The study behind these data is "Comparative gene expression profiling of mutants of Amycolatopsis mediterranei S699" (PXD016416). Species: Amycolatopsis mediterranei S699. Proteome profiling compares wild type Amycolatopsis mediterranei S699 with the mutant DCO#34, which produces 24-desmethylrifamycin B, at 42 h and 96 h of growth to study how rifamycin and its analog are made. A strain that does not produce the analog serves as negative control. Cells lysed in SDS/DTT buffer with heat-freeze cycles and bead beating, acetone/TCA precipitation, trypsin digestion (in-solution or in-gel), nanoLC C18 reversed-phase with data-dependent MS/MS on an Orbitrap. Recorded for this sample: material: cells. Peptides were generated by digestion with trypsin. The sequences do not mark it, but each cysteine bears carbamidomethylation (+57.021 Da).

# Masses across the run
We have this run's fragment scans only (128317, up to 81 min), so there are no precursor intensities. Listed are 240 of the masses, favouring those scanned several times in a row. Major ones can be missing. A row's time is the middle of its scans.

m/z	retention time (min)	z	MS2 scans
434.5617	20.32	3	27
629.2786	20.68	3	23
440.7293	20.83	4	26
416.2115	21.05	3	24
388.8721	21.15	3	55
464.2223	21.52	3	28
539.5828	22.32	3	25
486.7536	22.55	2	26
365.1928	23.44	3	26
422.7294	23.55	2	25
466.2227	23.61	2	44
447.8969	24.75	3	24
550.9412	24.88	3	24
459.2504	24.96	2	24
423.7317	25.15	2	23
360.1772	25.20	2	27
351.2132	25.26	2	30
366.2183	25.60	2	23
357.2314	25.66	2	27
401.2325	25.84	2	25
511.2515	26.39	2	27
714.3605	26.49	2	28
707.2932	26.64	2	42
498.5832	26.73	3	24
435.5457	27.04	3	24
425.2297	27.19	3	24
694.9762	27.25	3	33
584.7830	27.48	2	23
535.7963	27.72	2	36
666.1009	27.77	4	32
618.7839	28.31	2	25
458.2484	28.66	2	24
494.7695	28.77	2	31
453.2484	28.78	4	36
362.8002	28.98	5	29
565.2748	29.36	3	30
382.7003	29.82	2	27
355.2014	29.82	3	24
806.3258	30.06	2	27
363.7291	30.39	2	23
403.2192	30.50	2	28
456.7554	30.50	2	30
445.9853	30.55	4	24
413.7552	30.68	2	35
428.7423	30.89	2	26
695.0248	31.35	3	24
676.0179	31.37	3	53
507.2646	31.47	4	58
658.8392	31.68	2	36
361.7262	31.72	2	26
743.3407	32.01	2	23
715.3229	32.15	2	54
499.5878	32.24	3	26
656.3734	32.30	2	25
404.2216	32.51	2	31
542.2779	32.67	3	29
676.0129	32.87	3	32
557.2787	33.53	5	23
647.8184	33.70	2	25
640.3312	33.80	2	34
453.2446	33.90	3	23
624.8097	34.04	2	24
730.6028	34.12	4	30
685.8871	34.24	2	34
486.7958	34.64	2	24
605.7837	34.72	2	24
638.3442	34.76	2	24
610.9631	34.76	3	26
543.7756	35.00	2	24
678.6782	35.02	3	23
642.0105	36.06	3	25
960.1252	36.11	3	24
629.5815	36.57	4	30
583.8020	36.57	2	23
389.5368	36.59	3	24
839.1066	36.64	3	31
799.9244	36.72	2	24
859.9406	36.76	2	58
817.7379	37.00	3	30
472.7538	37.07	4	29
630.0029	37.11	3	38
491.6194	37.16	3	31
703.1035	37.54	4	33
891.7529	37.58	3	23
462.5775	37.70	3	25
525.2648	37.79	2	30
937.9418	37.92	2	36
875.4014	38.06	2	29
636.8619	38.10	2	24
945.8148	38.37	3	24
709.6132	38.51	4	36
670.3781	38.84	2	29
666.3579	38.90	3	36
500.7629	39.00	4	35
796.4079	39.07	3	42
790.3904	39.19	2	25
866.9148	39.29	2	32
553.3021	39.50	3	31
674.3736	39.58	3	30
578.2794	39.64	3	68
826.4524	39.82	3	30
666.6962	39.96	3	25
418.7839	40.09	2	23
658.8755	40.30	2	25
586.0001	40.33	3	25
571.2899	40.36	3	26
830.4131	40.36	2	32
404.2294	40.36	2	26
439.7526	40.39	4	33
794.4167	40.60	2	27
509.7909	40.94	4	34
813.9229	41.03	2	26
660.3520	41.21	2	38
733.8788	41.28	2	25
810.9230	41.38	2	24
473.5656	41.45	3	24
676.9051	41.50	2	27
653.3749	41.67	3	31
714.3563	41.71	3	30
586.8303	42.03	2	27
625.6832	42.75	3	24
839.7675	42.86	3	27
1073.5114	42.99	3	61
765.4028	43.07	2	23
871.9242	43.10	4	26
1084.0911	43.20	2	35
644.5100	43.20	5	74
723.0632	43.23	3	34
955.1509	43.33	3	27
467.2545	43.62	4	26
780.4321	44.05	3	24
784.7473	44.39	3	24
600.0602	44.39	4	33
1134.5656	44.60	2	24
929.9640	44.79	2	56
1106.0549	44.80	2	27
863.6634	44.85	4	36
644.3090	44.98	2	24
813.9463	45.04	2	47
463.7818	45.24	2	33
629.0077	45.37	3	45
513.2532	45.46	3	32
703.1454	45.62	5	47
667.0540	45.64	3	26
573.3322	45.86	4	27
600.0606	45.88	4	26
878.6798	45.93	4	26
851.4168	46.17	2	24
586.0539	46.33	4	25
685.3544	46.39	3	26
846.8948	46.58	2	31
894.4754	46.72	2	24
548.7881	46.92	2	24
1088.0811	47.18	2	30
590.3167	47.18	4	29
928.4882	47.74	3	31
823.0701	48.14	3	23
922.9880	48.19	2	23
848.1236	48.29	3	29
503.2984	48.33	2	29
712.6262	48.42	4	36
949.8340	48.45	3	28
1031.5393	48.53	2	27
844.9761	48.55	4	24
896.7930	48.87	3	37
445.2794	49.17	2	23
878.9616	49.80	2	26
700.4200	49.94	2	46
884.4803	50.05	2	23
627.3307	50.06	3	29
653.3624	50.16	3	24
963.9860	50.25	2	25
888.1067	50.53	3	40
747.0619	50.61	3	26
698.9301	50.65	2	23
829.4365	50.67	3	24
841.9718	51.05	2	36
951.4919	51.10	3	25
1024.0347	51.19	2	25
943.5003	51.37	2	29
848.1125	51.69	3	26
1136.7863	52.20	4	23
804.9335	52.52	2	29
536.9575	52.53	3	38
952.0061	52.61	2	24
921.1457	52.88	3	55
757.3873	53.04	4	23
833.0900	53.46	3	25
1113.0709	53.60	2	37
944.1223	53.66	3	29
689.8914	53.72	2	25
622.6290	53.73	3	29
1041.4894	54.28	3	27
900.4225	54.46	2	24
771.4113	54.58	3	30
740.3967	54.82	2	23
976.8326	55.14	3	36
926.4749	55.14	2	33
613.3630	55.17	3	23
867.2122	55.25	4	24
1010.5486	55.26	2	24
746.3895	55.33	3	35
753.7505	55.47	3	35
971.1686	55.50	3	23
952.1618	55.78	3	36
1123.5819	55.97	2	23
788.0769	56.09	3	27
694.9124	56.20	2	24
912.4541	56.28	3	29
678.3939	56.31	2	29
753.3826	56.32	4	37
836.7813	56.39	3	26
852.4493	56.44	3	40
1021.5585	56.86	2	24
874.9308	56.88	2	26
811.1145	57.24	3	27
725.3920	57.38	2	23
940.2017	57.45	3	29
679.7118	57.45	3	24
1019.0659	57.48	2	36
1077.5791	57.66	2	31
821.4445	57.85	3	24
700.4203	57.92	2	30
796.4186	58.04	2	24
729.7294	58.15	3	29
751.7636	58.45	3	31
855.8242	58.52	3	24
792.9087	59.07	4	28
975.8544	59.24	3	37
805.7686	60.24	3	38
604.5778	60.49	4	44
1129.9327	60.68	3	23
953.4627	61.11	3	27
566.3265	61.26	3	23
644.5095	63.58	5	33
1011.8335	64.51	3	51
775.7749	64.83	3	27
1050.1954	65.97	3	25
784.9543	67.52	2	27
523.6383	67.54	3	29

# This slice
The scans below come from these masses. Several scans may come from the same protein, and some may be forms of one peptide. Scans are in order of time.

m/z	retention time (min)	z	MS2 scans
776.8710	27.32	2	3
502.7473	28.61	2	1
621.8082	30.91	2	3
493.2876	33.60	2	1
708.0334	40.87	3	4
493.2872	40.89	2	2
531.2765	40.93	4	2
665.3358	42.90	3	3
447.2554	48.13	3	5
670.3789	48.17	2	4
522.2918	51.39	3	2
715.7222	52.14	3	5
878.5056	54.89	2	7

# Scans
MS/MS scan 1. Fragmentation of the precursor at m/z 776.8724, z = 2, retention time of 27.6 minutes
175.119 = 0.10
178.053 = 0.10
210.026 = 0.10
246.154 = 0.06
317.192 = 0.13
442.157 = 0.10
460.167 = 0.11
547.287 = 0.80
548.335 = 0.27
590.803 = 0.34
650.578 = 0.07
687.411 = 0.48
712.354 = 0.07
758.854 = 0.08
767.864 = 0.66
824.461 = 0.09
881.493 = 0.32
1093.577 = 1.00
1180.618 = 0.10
Fragment ions: 175.119 -> y1; 246.154 -> y2; 317.192 -> y3; 687.411 -> y7; 824.461 -> y8; 881.493 -> y9; 1093.577 -> y11; 547.287 -> y11(2+); 1180.618 -> y12; 590.803 -> y12(2+); 712.354 -> y15(2+); 460.167 -> b5; 442.157 -> b5-H2O; 767.864 -> precursor-H2O(2+)
Assignment: EGDASPDGHGTLVAAR
Probability: 0.99
From: Proline--tRNA ligase (proS, A0A9R0U7E2)

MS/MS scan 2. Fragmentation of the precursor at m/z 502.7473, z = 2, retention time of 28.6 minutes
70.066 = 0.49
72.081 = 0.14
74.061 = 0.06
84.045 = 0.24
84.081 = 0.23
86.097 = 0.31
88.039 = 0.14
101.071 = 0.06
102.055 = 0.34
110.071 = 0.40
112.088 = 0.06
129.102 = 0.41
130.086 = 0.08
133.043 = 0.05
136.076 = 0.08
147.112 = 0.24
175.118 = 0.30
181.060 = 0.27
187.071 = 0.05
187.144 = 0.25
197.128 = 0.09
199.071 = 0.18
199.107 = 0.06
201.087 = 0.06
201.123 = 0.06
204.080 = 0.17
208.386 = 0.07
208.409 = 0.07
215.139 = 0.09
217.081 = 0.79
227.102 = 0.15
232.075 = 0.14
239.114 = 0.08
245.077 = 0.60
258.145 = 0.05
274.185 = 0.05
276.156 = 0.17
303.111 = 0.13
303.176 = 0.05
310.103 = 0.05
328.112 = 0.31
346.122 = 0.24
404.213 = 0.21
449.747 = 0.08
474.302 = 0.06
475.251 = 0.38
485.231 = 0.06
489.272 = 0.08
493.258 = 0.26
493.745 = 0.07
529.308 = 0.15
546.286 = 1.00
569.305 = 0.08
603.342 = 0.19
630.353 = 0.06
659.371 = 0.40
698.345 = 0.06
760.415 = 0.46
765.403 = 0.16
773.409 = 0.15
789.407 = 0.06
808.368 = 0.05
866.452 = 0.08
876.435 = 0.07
Fragment ions: 147.112 -> y1; 276.156 -> y2; 404.213 -> y4; 475.251 -> y5; 546.286 -> y6; 659.371 -> y7; 760.415 -> y8; 245.077 -> b2; 346.122 -> b3; 129.102 -> y1-H2O; 130.086 -> y1-NH3; 258.145 -> y2-H2O; 328.112 -> b3-H2O; 88.039 -> a1; 217.081 -> a2; 493.745 -> precursor-H2O(2+); 187.144 -> internal TI-CO; 197.128 -> internal TI-H2O; 201.087 -> internal AE; 215.139 -> internal TI; 74.061 -> immonium T; 84.045 -> immonium E-H2O; 84.081 -> immonium K-NH3; 86.097 -> immonium L/I; 102.055 -> immonium E
Assignment: DETIAAGAEK
Probability: 0.99
From: Proline--tRNA ligase (proS, A0A9R0U7E2)
Likely interfering peptide: ESGEETVVR, charge 2, m/z 503.25; its peaks: 175.118 -> y1; 274.185 -> y2; 474.302 -> y4; 603.342 -> y5; 789.407 -> y7; 876.435 -> y8

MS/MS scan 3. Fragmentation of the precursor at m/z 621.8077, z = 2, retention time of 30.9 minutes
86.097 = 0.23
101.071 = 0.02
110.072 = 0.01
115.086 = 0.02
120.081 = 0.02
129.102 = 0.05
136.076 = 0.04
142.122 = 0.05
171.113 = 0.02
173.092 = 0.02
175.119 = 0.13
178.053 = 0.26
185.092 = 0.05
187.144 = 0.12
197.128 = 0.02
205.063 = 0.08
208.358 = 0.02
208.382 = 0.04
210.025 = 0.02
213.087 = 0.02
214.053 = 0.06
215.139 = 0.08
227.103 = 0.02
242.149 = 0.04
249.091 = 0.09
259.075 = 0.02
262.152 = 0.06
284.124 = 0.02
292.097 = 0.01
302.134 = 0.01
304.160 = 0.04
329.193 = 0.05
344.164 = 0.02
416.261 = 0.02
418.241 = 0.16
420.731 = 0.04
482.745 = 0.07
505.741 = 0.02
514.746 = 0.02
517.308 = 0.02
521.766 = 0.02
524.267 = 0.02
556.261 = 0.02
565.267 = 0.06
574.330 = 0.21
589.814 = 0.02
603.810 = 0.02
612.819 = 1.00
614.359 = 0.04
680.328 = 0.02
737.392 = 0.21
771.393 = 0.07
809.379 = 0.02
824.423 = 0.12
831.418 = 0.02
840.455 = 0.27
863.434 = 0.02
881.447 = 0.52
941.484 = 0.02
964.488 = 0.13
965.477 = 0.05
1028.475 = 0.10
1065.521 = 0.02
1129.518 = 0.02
Fragment ions: 175.119 -> y1; 262.152 -> y2; 418.241 -> y4; 517.308 -> y5; 574.330 -> y6; 737.392 -> y7; 824.423 -> y8; 881.447 -> y9; 1028.475 -> y10; 514.746 -> y10(2+); 1129.518 -> y11; 565.267 -> y11(2+); 215.139 -> b2; 863.434 -> y9-H2O; 964.488 -> y10-CH4SO; 482.745 -> y10-CH4SO(2+); 505.741 -> y10-H2O(2+); 556.261 -> y11-H2O(2+); 197.128 -> b2-H2O; 344.164 -> b3-H2O; 187.144 -> a2; 589.814 -> precursor-CH4SO(2+); 205.063 -> internal M(ox)G; 249.091 -> internal TM(ox); 292.097 -> internal M(ox)GS; 86.097 -> immonium L/I; 136.076 -> immonium Y
Assignment: ITM(ox)GSYGVGVSR
Probability: 0.90
From: Proline--tRNA ligase (proS, A0A9R0U7E2)

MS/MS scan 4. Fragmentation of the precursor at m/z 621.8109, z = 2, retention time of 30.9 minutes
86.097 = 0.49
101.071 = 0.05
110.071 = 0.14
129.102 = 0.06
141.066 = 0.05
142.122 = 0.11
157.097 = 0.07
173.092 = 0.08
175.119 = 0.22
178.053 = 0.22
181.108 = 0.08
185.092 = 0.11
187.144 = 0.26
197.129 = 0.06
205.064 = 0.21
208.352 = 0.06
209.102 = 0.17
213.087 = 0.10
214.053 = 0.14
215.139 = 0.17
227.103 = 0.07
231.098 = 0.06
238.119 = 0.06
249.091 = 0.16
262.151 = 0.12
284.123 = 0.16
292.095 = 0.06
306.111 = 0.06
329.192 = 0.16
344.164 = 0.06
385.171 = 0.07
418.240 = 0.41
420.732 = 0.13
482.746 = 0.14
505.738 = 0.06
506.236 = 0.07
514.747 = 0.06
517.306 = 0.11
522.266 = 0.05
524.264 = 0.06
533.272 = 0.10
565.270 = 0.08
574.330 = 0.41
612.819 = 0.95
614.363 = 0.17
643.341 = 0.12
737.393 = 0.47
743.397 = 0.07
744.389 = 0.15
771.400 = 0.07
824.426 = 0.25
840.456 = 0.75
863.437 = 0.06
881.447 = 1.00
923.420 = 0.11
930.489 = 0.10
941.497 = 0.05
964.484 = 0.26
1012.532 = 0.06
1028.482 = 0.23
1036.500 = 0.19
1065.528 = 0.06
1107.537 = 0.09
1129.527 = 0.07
The same precursor as scan 3 and at about the same time. The peaks in common include that scan's y6, y7, y8, y9, y10, y10(2+), y11 and y11(2+).
Fragment ions: 175.119 -> y1; 262.151 -> y2; 418.240 -> y4; 517.306 -> y5; 574.330 -> y6; 737.393 -> y7; 824.426 -> y8; 881.447 -> y9; 1028.482 -> y10; 514.747 -> y10(2+); 1129.527 -> y11; 565.270 -> y11(2+); 215.139 -> b2; 863.437 -> y9-H2O; 964.484 -> y10-CH4SO; 482.746 -> y10-CH4SO(2+); 505.738 -> y10-H2O(2+); 1065.528 -> y11-CH4SO; 533.272 -> y11-CH4SO(2+); 197.129 -> b2-H2O; 344.164 -> b3-H2O; 187.144 -> a2; 129.102 -> internal GV-CO; 157.097 -> internal GV; 205.064 -> internal M(ox)G; 249.091 -> internal TM(ox); 292.095 -> internal M(ox)GS; 306.111 -> internal TM(ox)G; 86.097 -> immonium L/I; 506.236 -> y10-H2O(2+) iso1
Assignment: ITM(ox)GSYGVGVSR
Probability: 0.99
From: Proline--tRNA ligase (proS, A0A9R0U7E2)

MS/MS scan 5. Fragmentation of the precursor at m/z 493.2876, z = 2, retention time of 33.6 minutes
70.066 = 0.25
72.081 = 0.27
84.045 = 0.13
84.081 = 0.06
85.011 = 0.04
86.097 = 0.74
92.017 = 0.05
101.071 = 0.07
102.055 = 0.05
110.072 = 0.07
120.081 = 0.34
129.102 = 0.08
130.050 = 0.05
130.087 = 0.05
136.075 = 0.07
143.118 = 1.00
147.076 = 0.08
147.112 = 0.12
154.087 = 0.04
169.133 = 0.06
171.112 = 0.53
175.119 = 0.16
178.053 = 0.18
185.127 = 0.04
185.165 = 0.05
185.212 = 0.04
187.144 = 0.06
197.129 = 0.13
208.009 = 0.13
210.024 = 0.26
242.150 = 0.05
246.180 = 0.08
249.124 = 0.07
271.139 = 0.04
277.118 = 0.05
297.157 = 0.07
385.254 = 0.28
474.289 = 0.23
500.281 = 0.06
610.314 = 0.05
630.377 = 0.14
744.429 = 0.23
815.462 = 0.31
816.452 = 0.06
Fragment ions: 147.112 -> y1; 246.180 -> y2; 474.289 -> y4; 630.377 -> y6; 744.429 -> y7; 815.462 -> y8; 171.112 -> b2; 242.150 -> b3; 129.102 -> y1-H2O; 130.087 -> y1-NH3; 143.118 -> a2; 185.127 -> internal LA; 271.139 -> internal NGV; 72.081 -> immonium V; 84.045 -> immonium E-H2O; 84.081 -> immonium K-NH3; 86.097 -> immonium L/I; 102.055 -> immonium E
Assignment: GLANGVVEVK
Probability: 0.99
From: Proline--tRNA ligase (proS, A0A9R0U7E2)

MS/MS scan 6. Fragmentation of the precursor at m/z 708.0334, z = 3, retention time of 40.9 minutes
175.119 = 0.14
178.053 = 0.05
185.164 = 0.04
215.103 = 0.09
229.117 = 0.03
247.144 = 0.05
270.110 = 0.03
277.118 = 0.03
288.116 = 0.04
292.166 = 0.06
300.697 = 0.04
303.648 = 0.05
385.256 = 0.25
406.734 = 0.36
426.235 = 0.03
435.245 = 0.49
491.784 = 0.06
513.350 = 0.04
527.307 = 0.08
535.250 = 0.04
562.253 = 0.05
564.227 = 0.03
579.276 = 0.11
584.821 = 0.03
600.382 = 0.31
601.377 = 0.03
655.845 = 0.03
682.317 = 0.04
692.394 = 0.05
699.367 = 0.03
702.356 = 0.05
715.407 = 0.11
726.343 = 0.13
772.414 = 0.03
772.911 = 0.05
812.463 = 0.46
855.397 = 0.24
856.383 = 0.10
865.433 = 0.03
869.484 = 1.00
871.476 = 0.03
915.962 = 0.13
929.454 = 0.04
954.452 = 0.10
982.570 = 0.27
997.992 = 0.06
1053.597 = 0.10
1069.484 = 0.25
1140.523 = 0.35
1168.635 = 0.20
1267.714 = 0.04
Fragment ions: 175.119 -> y1; 385.256 -> y3; 513.350 -> y4; 600.382 -> y5; 300.697 -> y5(2+); 715.407 -> y6; 812.463 -> y7; 406.734 -> y7(2+); 869.484 -> y8; 435.245 -> y8(2+); 982.570 -> y9; 491.784 -> y9(2+); 1053.597 -> y10; 527.307 -> y10(2+); 1168.635 -> y11; 584.821 -> y11(2+); 1267.714 -> y12; 772.414 -> y14(2+); 865.433 -> y16(2+); 915.962 -> y17(2+); 292.166 -> b2; 579.276 -> b5; 726.343 -> b6; 855.397 -> b7; 954.452 -> b8; 1069.484 -> b9; 535.250 -> b9(2+); 1140.523 -> b10; 426.235 -> y8-H2O(2+); 562.253 -> b5-NH3; 702.356 -> precursor-NH3(3+); 215.103 -> internal VD; 229.117 -> internal EV; 270.110 -> internal GPD; 277.118 -> internal FE; 772.911 -> y14(2+) iso1
Assignment: KYTDAFEVDALGPDSKPIR
Probability: 0.99
From: Proline--tRNA ligase (proS, A0A9R0U7E2)

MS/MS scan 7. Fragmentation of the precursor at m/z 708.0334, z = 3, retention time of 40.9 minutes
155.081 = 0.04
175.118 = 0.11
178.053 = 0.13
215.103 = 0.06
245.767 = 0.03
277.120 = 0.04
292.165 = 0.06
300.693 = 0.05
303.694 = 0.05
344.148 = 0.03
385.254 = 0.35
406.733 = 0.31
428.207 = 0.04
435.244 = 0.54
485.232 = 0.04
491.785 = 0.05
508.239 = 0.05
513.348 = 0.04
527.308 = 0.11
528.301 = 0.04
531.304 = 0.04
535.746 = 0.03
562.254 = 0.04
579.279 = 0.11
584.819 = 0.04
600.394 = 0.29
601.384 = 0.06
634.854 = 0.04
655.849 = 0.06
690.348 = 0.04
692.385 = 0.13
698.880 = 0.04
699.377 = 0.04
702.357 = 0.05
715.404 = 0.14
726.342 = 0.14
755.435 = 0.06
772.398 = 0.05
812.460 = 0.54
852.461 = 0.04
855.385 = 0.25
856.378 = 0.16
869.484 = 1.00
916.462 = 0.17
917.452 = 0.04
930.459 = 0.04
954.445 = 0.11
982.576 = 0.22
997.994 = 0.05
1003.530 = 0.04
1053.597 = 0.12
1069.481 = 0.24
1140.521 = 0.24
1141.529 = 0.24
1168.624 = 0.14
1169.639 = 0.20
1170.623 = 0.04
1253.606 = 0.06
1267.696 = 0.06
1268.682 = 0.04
The same precursor as scan 6 and at about the same time. The peaks in common include that scan's y9, y9(2+), y10, y10(2+), y11, y11(2+), y12 and y14(2+).
Fragment ions: 175.118 -> y1; 385.254 -> y3; 513.348 -> y4; 300.693 -> y5(2+); 715.404 -> y6; 812.460 -> y7; 406.733 -> y7(2+); 869.484 -> y8; 435.244 -> y8(2+); 982.576 -> y9; 491.785 -> y9(2+); 1053.597 -> y10; 527.308 -> y10(2+); 1168.624 -> y11; 584.819 -> y11(2+); 1267.696 -> y12; 698.880 -> y13(2+); 772.398 -> y14(2+); 292.165 -> b2; 508.239 -> b4; 579.279 -> b5; 726.342 -> b6; 855.385 -> b7; 954.445 -> b8; 1069.481 -> b9; 1140.521 -> b10; 1253.606 -> b11; 852.461 -> y8-NH3; 562.254 -> b5-NH3; 702.357 -> precursor-NH3(3+); 155.081 -> internal GP; 215.103 -> internal VD; 277.120 -> internal FE; 699.377 -> y13(2+) iso1; 1141.529 -> b10 iso1
Assignment: KYTDAFEVDALGPDSKPIR
Probability: 0.99
From: Proline--tRNA ligase (proS, A0A9R0U7E2)

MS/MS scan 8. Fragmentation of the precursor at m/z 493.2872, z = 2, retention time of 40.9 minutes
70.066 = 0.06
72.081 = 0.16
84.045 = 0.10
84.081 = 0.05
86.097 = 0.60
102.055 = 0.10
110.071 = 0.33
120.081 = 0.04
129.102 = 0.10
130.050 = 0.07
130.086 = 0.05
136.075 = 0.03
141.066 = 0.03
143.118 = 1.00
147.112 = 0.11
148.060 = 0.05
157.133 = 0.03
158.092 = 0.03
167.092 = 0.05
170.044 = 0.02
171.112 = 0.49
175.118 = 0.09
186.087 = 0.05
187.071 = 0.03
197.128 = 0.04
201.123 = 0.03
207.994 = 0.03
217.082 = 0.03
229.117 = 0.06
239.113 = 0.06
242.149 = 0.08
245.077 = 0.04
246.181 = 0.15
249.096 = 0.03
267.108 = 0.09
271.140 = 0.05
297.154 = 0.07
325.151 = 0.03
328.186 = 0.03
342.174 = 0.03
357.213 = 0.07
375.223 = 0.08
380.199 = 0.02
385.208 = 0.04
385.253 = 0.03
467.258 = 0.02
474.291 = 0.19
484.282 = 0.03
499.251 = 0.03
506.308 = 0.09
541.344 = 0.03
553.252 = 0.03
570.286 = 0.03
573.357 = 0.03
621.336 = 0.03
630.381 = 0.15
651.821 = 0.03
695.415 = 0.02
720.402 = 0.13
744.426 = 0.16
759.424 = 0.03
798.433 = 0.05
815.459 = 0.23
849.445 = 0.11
The same precursor as scan 5, but 7 min later. Recurring here: that scan's b2, b3, y1, y2, y4, y6, y7 and y8.
Fragment ions: 147.112 -> y1; 246.181 -> y2; 375.223 -> y3; 474.291 -> y4; 573.357 -> y5; 630.381 -> y6; 744.426 -> y7; 815.459 -> y8; 171.112 -> b2; 242.149 -> b3; 129.102 -> y1-H2O; 130.086 -> y1-NH3; 357.213 -> y3-H2O; 798.433 -> y8-NH3; 143.118 -> a2; 484.282 -> precursor-H2O(2+); 158.092 -> internal AN-CO; 186.087 -> internal AN; 201.123 -> internal VE-CO; 229.117 -> internal VE; 271.140 -> internal NGV; 328.186 -> internal VVE; 342.174 -> internal ANGV; 385.208 -> internal GVVE; 72.081 -> immonium V; 84.045 -> immonium E-H2O; 84.081 -> immonium K-NH3; 86.097 -> immonium L/I; 102.055 -> immonium E
Assignment: GLANGVVEVK
Probability: 0.99
From: Proline--tRNA ligase (proS, A0A9R0U7E2)

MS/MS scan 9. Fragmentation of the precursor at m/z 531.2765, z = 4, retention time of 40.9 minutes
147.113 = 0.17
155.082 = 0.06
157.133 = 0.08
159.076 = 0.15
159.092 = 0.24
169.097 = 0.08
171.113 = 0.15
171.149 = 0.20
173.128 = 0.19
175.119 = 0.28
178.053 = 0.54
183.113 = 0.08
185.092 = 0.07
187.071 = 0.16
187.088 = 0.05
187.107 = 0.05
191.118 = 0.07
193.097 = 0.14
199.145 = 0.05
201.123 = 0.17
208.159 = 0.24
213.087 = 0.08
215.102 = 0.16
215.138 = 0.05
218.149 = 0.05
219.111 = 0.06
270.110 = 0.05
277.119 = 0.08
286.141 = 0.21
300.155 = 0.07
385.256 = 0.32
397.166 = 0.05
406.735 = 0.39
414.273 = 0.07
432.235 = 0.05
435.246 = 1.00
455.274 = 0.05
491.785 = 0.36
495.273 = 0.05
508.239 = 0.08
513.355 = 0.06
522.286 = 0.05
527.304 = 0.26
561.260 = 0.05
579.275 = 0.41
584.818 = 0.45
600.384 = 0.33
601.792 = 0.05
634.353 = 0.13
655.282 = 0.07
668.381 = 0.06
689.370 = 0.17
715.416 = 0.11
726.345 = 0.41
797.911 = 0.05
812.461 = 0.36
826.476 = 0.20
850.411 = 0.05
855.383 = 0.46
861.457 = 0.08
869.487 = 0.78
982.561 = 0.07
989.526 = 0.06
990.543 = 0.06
The same neutral mass as scan 6, at another charge and at about the same time. Shared peaks include that scan's y7, y7(2+), y8, y8(2+), y9, y9(2+), y10(2+) and y11(2+).
Fragment ions: 175.119 -> y1; 385.256 -> y3; 513.355 -> y4; 600.384 -> y5; 715.416 -> y6; 812.461 -> y7; 406.735 -> y7(2+); 869.487 -> y8; 435.246 -> y8(2+); 982.561 -> y9; 491.785 -> y9(2+); 527.304 -> y10(2+); 584.818 -> y11(2+); 634.353 -> y12(2+); 508.239 -> b4; 579.275 -> b5; 726.345 -> b6; 855.383 -> b7; 561.260 -> b5-H2O; 155.082 -> internal GP; 159.076 -> internal DA-CO; 171.113 -> internal LG; 185.092 -> internal PD-CO; 187.071 -> internal DA; 187.107 -> internal VD-CO; 191.118 -> internal AF-CO; 213.087 -> internal PD; 215.102 -> internal VD; 219.111 -> internal AF; 270.110 -> internal GPD; 277.119 -> internal FE; 286.141 -> internal VDA; 300.155 -> internal DAL
Assignment: KYTDAFEVDALGPDSKPIR
Probability: 0.99
From: Proline--tRNA ligase (proS, A0A9R0U7E2)

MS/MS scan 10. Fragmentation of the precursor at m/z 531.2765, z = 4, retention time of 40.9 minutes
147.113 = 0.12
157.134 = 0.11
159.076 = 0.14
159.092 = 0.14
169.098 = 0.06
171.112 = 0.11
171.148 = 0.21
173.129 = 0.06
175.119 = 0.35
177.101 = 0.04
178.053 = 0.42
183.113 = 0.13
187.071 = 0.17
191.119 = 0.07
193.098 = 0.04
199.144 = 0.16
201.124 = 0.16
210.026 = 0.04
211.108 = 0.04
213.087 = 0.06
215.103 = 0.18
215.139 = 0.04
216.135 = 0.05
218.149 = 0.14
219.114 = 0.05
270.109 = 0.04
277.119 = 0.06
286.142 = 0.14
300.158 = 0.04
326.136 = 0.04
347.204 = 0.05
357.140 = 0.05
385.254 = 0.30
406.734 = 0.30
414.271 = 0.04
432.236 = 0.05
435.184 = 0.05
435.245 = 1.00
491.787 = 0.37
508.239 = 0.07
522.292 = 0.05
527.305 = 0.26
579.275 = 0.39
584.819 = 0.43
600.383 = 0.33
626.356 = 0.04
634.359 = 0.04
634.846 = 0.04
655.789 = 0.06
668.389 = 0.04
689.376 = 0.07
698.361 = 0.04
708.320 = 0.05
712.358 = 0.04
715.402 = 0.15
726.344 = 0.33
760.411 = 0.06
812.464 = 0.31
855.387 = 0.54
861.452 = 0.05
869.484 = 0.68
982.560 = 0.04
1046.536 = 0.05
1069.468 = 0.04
The same precursor as scan 9 and at about the same time. The peaks in common include that scan's y7(2+), y8, y8(2+), y9, y9(2+), y10(2+), y11(2+) and y12(2+).
Fragment ions: 175.119 -> y1; 385.254 -> y3; 600.383 -> y5; 715.402 -> y6; 812.464 -> y7; 406.734 -> y7(2+); 869.484 -> y8; 435.245 -> y8(2+); 982.560 -> y9; 491.787 -> y9(2+); 527.305 -> y10(2+); 584.819 -> y11(2+); 634.359 -> y12(2+); 508.239 -> b4; 579.275 -> b5; 726.344 -> b6; 855.387 -> b7; 159.076 -> internal DA-CO; 171.112 -> internal LG; 187.071 -> internal DA; 191.119 -> internal AF-CO; 213.087 -> internal PD; 215.103 -> internal VD; 216.135 -> internal SK; 219.114 -> internal AF; 270.109 -> internal GPD; 277.119 -> internal FE; 286.142 -> internal VDA; 300.158 -> internal DAL; 357.140 -> internal GPDS; 435.184 -> internal TDAF
Assignment: KYTDAFEVDALGPDSKPIR
Probability: 0.99
From: Proline--tRNA ligase (proS, A0A9R0U7E2)

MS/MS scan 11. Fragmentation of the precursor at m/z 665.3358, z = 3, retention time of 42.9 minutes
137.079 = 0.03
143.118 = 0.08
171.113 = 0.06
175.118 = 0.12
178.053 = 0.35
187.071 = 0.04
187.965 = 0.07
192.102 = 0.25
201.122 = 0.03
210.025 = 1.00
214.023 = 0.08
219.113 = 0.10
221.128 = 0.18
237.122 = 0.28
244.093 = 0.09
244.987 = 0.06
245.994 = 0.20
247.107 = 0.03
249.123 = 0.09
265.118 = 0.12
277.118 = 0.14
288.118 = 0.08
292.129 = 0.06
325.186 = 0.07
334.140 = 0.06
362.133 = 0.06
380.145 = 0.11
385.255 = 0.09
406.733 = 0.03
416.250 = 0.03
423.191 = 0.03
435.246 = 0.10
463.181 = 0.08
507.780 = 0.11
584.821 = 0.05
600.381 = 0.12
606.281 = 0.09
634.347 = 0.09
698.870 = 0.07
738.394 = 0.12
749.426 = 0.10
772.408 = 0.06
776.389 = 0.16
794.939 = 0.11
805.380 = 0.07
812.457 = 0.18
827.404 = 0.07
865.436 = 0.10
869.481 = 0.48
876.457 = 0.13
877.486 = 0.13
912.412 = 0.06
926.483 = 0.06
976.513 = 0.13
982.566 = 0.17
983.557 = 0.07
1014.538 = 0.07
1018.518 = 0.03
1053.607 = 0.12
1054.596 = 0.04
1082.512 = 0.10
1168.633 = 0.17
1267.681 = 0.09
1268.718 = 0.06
Relative to scan 9, the neutral mass is about 128.09 Da lighter. Shared peaks include that scan's y5, y7, y7(2+), y8, y8(2+), y9, y11(2+) and y12(2+). Moved by the same mass: that scan's b4 to 380.145 (b3 here).
Fragment ions: 175.118 -> y1; 385.255 -> y3; 600.381 -> y5; 812.457 -> y7; 406.733 -> y7(2+); 869.481 -> y8; 435.246 -> y8(2+); 982.566 -> y9; 1053.607 -> y10; 1168.633 -> y11; 584.821 -> y11(2+); 1267.681 -> y12; 634.347 -> y12(2+); 698.870 -> y13(2+); 772.408 -> y14(2+); 865.436 -> y16(2+); 265.118 -> b2; 380.145 -> b3; 805.380 -> b15(2+); 247.107 -> b2-H2O; 362.133 -> b3-H2O; 237.122 -> a2; 288.118 -> internal TDA; 334.140 -> internal DAF; 463.181 -> internal DAFE
Assignment: YTDAFEVDALGPDSKPIR
Probability: 0.99
From: Proline--tRNA ligase (proS, A0A9R0U7E2)

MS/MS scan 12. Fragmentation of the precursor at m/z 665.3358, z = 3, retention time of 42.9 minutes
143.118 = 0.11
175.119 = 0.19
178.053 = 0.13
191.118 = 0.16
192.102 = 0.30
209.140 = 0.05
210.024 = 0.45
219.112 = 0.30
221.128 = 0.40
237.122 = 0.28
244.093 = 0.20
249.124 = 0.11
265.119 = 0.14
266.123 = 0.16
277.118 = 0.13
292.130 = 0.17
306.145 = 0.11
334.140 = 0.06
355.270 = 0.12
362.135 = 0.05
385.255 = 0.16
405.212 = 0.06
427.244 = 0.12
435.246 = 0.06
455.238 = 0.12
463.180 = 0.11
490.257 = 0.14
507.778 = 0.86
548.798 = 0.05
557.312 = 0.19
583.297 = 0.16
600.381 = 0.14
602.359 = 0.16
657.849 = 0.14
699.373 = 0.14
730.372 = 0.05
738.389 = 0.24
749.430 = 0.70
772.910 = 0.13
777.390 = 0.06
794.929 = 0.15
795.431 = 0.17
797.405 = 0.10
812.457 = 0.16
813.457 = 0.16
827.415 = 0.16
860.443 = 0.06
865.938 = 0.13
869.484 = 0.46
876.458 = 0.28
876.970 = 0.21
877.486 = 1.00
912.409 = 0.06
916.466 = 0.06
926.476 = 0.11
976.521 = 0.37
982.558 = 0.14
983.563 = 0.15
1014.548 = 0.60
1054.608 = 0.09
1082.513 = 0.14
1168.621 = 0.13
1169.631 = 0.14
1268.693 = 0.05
The same precursor as scan 11 and at about the same time. Shared peaks include that scan's y1, y3, y5, y7, y8, y8(2+), y9 and y11.
Fragment ions: 175.119 -> y1; 385.255 -> y3; 600.381 -> y5; 812.457 -> y7; 869.484 -> y8; 435.246 -> y8(2+); 982.558 -> y9; 1168.621 -> y11; 265.119 -> b2; 795.431 -> y7-NH3; 362.135 -> b3-H2O; 237.122 -> a2; 813.457 -> y7 iso1; 983.563 -> y9 iso1; 1169.631 -> y11 iso1
Assignment: YTDAFEVDALGPDSKPIR
Probability: 0.90
From: Proline--tRNA ligase (proS, A0A9R0U7E2)

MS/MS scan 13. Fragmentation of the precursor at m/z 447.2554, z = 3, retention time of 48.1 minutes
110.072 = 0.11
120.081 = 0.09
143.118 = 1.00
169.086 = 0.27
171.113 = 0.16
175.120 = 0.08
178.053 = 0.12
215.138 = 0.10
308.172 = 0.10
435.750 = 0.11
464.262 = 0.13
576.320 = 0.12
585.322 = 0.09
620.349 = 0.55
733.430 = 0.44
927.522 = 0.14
Fragment ions: 175.120 -> y1; 620.349 -> y5; 733.430 -> y6; 435.750 -> y7(2+); 927.522 -> y8; 464.262 -> y8(2+); 585.322 -> y10(2+); 171.113 -> b2; 576.320 -> y10-H2O(2+); 143.118 -> a2; 308.172 -> internal IGH; 110.072 -> immonium H; 120.081 -> immonium F
Assignment: GIEIGHIFQLGR
Probability: 0.99
From: Proline--tRNA ligase (proS, A0A9R0U7E2)

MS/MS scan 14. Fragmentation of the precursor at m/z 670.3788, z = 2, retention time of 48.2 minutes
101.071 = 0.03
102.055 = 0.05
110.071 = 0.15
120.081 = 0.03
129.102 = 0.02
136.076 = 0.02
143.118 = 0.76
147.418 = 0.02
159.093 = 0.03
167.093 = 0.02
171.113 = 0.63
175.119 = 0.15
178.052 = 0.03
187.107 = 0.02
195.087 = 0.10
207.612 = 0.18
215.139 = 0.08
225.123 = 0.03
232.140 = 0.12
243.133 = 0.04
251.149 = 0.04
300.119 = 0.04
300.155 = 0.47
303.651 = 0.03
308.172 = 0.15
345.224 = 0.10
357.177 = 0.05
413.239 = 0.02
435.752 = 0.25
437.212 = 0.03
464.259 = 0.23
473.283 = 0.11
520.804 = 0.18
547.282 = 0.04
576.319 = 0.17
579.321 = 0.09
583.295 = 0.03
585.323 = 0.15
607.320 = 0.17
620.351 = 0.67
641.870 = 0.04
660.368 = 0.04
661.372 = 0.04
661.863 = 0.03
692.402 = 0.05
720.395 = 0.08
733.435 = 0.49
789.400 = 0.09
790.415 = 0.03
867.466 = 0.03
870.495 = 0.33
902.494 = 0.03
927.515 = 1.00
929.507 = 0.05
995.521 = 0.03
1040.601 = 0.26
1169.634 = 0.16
The same neutral mass as scan 13, at another charge and at about the same time. Recurring here: scan 13's b2, y1, y5, y6, y7(2+), y8, y8(2+) and y10(2+).
Fragment ions: 175.119 -> y1; 232.140 -> y2; 345.224 -> y3; 473.283 -> y4; 620.351 -> y5; 733.435 -> y6; 870.495 -> y7; 435.752 -> y7(2+); 927.515 -> y8; 464.259 -> y8(2+); 1040.601 -> y9; 520.804 -> y9(2+); 1169.634 -> y10; 585.323 -> y10(2+); 641.870 -> y11(2+); 171.113 -> b2; 300.155 -> b3; 413.239 -> b4; 607.320 -> b6; 867.466 -> b8; 995.521 -> b9; 576.319 -> y10-H2O(2+); 143.118 -> a2; 579.321 -> a6; 661.372 -> precursor-H2O(2+); 661.863 -> precursor-NH3(2+); 167.093 -> internal GH-CO; 195.087 -> internal GH; 215.139 -> internal IE-CO; 225.123 -> internal IE-H2O; 243.133 -> internal IE; 251.149 -> internal HI; 308.172 -> internal IGH; 437.212 -> internal EIGH; 101.071 -> immonium Q; 102.055 -> immonium E; 110.071 -> immonium H; 120.081 -> immonium F
Assignment: GIEIGHIFQLGR
Probability: 0.99
From: Proline--tRNA ligase (proS, A0A9R0U7E2)

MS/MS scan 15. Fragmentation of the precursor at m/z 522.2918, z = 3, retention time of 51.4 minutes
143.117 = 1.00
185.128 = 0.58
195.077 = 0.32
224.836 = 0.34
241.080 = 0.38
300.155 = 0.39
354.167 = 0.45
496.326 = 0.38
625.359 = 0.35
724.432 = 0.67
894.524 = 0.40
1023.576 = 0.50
Fragment ions: 496.326 -> y4; 625.359 -> y5; 724.432 -> y6; 894.524 -> y8; 1023.576 -> y9; 241.080 -> b2-H2O; 354.167 -> b3-H2O; 185.128 -> internal IA; 300.155 -> internal AVE
Assignment: EEIAVEAVVEHLVK
Probability: 0.90
From: Proline--tRNA ligase (proS, A0A9R0U7E2)

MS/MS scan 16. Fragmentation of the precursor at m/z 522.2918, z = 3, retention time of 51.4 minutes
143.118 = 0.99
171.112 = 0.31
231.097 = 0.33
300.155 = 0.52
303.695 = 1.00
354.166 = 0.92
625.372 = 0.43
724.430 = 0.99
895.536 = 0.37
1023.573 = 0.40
Same precursor as scan 15 and at about the same time. Recurring here: that scan's y5, y6 and y9.
Fragment ions: 625.372 -> y5; 724.430 -> y6; 1023.573 -> y9; 354.166 -> b3-H2O; 231.097 -> a2; 143.118 -> internal AV-CO; 171.112 -> internal AV; 300.155 -> internal AVE
Assignment: EEIAVEAVVEHLVK
Probability: 0.60
Alternative assignments: other (0.40)
From: Proline--tRNA ligase (proS, A0A9R0U7E2), if the peptide is right

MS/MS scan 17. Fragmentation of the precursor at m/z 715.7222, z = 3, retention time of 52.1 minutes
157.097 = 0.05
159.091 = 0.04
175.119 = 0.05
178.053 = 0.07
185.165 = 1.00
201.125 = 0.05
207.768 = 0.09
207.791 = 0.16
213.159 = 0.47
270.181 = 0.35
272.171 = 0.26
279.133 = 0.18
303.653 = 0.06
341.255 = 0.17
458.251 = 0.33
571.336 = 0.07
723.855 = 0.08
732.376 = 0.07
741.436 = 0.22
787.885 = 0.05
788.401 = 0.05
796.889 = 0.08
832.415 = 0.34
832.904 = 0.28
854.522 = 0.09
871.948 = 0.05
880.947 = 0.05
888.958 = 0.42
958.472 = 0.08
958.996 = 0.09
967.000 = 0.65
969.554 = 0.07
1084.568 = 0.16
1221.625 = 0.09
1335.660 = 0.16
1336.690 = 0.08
Fragment ions: 175.119 -> y1; 272.171 -> y2; 458.251 -> y3; 571.336 -> y4; 741.436 -> y6; 854.522 -> y7; 969.554 -> y8; 1084.568 -> y9; 1221.625 -> y10; 1335.660 -> y11; 732.376 -> y12(2+); 796.889 -> y13(2+); 832.415 -> y14(2+); 888.958 -> y15(2+); 967.000 -> y17(2+); 213.159 -> b2; 270.181 -> b3; 723.855 -> y12-NH3(2+); 787.885 -> y13-H2O(2+); 958.472 -> y17-NH3(2+); 185.165 -> a2; 157.097 -> internal VG; 159.091 -> immonium W
Assignment: LVGVLAEQNHDDLGLIWPR
Probability: 0.99
From: Proline--tRNA ligase (proS, A0A9R0U7E2)

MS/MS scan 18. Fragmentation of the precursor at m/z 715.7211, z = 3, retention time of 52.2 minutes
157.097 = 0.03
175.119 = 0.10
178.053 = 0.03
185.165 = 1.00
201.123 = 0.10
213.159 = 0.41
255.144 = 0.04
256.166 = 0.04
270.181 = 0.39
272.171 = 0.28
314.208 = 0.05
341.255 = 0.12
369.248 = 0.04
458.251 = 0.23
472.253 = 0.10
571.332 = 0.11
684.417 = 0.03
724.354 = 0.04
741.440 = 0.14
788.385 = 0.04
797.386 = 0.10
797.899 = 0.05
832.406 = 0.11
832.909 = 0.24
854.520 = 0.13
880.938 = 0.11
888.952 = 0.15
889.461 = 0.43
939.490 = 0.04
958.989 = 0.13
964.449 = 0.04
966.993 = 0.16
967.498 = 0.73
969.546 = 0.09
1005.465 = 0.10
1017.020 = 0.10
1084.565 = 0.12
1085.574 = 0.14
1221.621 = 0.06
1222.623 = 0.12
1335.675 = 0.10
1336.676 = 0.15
The same precursor as scan 17 and at about the same time. Shared peaks include scan 17's y7, y8, y9, y10, y11, y14(2+), y15(2+) and y17(2+).
Fragment ions: 175.119 -> y1; 272.171 -> y2; 458.251 -> y3; 571.332 -> y4; 684.417 -> y5; 741.440 -> y6; 854.520 -> y7; 969.546 -> y8; 1084.565 -> y9; 1221.621 -> y10; 1335.675 -> y11; 832.406 -> y14(2+); 888.952 -> y15(2+); 966.993 -> y17(2+); 213.159 -> b2; 270.181 -> b3; 369.248 -> b4; 255.144 -> y2-NH3; 788.385 -> y13-NH3(2+); 185.165 -> a2; 341.255 -> a4; 157.097 -> internal VG; 256.166 -> internal VGV; 1085.574 -> y9 iso1; 1336.676 -> y11 iso1
Assignment: LVGVLAEQNHDDLGLIWPR
Probability: 0.99
From: Proline--tRNA ligase (proS, A0A9R0U7E2)

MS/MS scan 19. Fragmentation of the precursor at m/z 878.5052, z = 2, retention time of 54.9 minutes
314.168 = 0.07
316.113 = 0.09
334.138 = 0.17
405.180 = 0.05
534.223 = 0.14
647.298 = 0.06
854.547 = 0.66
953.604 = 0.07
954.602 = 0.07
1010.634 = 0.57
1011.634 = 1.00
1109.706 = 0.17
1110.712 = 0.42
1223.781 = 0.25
Fragment ions: 854.547 -> y8; 953.604 -> y9; 1010.634 -> y10; 1109.706 -> y11; 334.138 -> b3; 405.180 -> b4; 534.223 -> b5; 647.298 -> b6; 316.113 -> internal DAE; 954.602 -> y9 iso1
Assignment: FADAELVGVPTILVVGR
Probability: 0.90
From: Proline--tRNA ligase (proS, A0A9R0U7E2)

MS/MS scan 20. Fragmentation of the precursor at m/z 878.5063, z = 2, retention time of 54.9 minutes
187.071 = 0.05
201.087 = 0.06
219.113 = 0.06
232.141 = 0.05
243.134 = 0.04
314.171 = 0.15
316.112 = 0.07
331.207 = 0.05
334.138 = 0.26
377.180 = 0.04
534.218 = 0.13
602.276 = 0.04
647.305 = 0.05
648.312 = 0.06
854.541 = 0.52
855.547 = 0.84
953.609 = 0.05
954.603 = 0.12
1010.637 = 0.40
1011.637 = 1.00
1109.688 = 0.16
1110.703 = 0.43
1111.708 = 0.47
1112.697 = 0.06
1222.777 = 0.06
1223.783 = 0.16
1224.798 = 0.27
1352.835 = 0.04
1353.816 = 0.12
The same precursor as scan 19 and at about the same time. The peaks in common include that scan's b3, b5, b6, y8, y9, y10 and y11.
Fragment ions: 232.141 -> y2; 331.207 -> y3; 854.541 -> y8; 953.609 -> y9; 1010.637 -> y10; 1109.688 -> y11; 1222.777 -> y12; 219.113 -> b2; 334.138 -> b3; 534.218 -> b5; 647.305 -> b6; 314.171 -> internal AEL; 316.112 -> internal DAE
Assignment: FADAELVGVPTILVVGR
Probability: 0.99
From: Proline--tRNA ligase (proS, A0A9R0U7E2)

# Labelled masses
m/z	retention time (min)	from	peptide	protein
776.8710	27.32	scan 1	EGDASPDGHGTLVAAR	proS
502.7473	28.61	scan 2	DETIAAGAEK	proS
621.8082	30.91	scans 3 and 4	ITM(ox)GSYGVGVSR	proS
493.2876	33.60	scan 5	GLANGVVEVK	proS
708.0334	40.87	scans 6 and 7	KYTDAFEVDALGPDSKPIR	proS
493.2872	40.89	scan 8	GLANGVVEVK	proS
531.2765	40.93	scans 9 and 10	KYTDAFEVDALGPDSKPIR	proS
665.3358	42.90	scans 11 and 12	YTDAFEVDALGPDSKPIR	proS
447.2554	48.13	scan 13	GIEIGHIFQLGR	proS
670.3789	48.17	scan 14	GIEIGHIFQLGR	proS
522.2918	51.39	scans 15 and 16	EEIAVEAVVEHLVK	proS
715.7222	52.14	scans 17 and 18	LVGVLAEQNHDDLGLIWPR	proS
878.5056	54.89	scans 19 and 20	FADAELVGVPTILVVGR	proS

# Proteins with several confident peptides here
- Scans 1, 2, 3, 4, 5, 6, 7, 8, 9, 10, 11, 12, 13, 14, 15, 17, 18, 19 and 20: 10 peptides of Proline--tRNA ligase (proS, A0A9R0U7E2). These scans cover residues 405-482, 497-506, 531-557 and 565-578 of its 582 residues. Scan 16 may belong here too.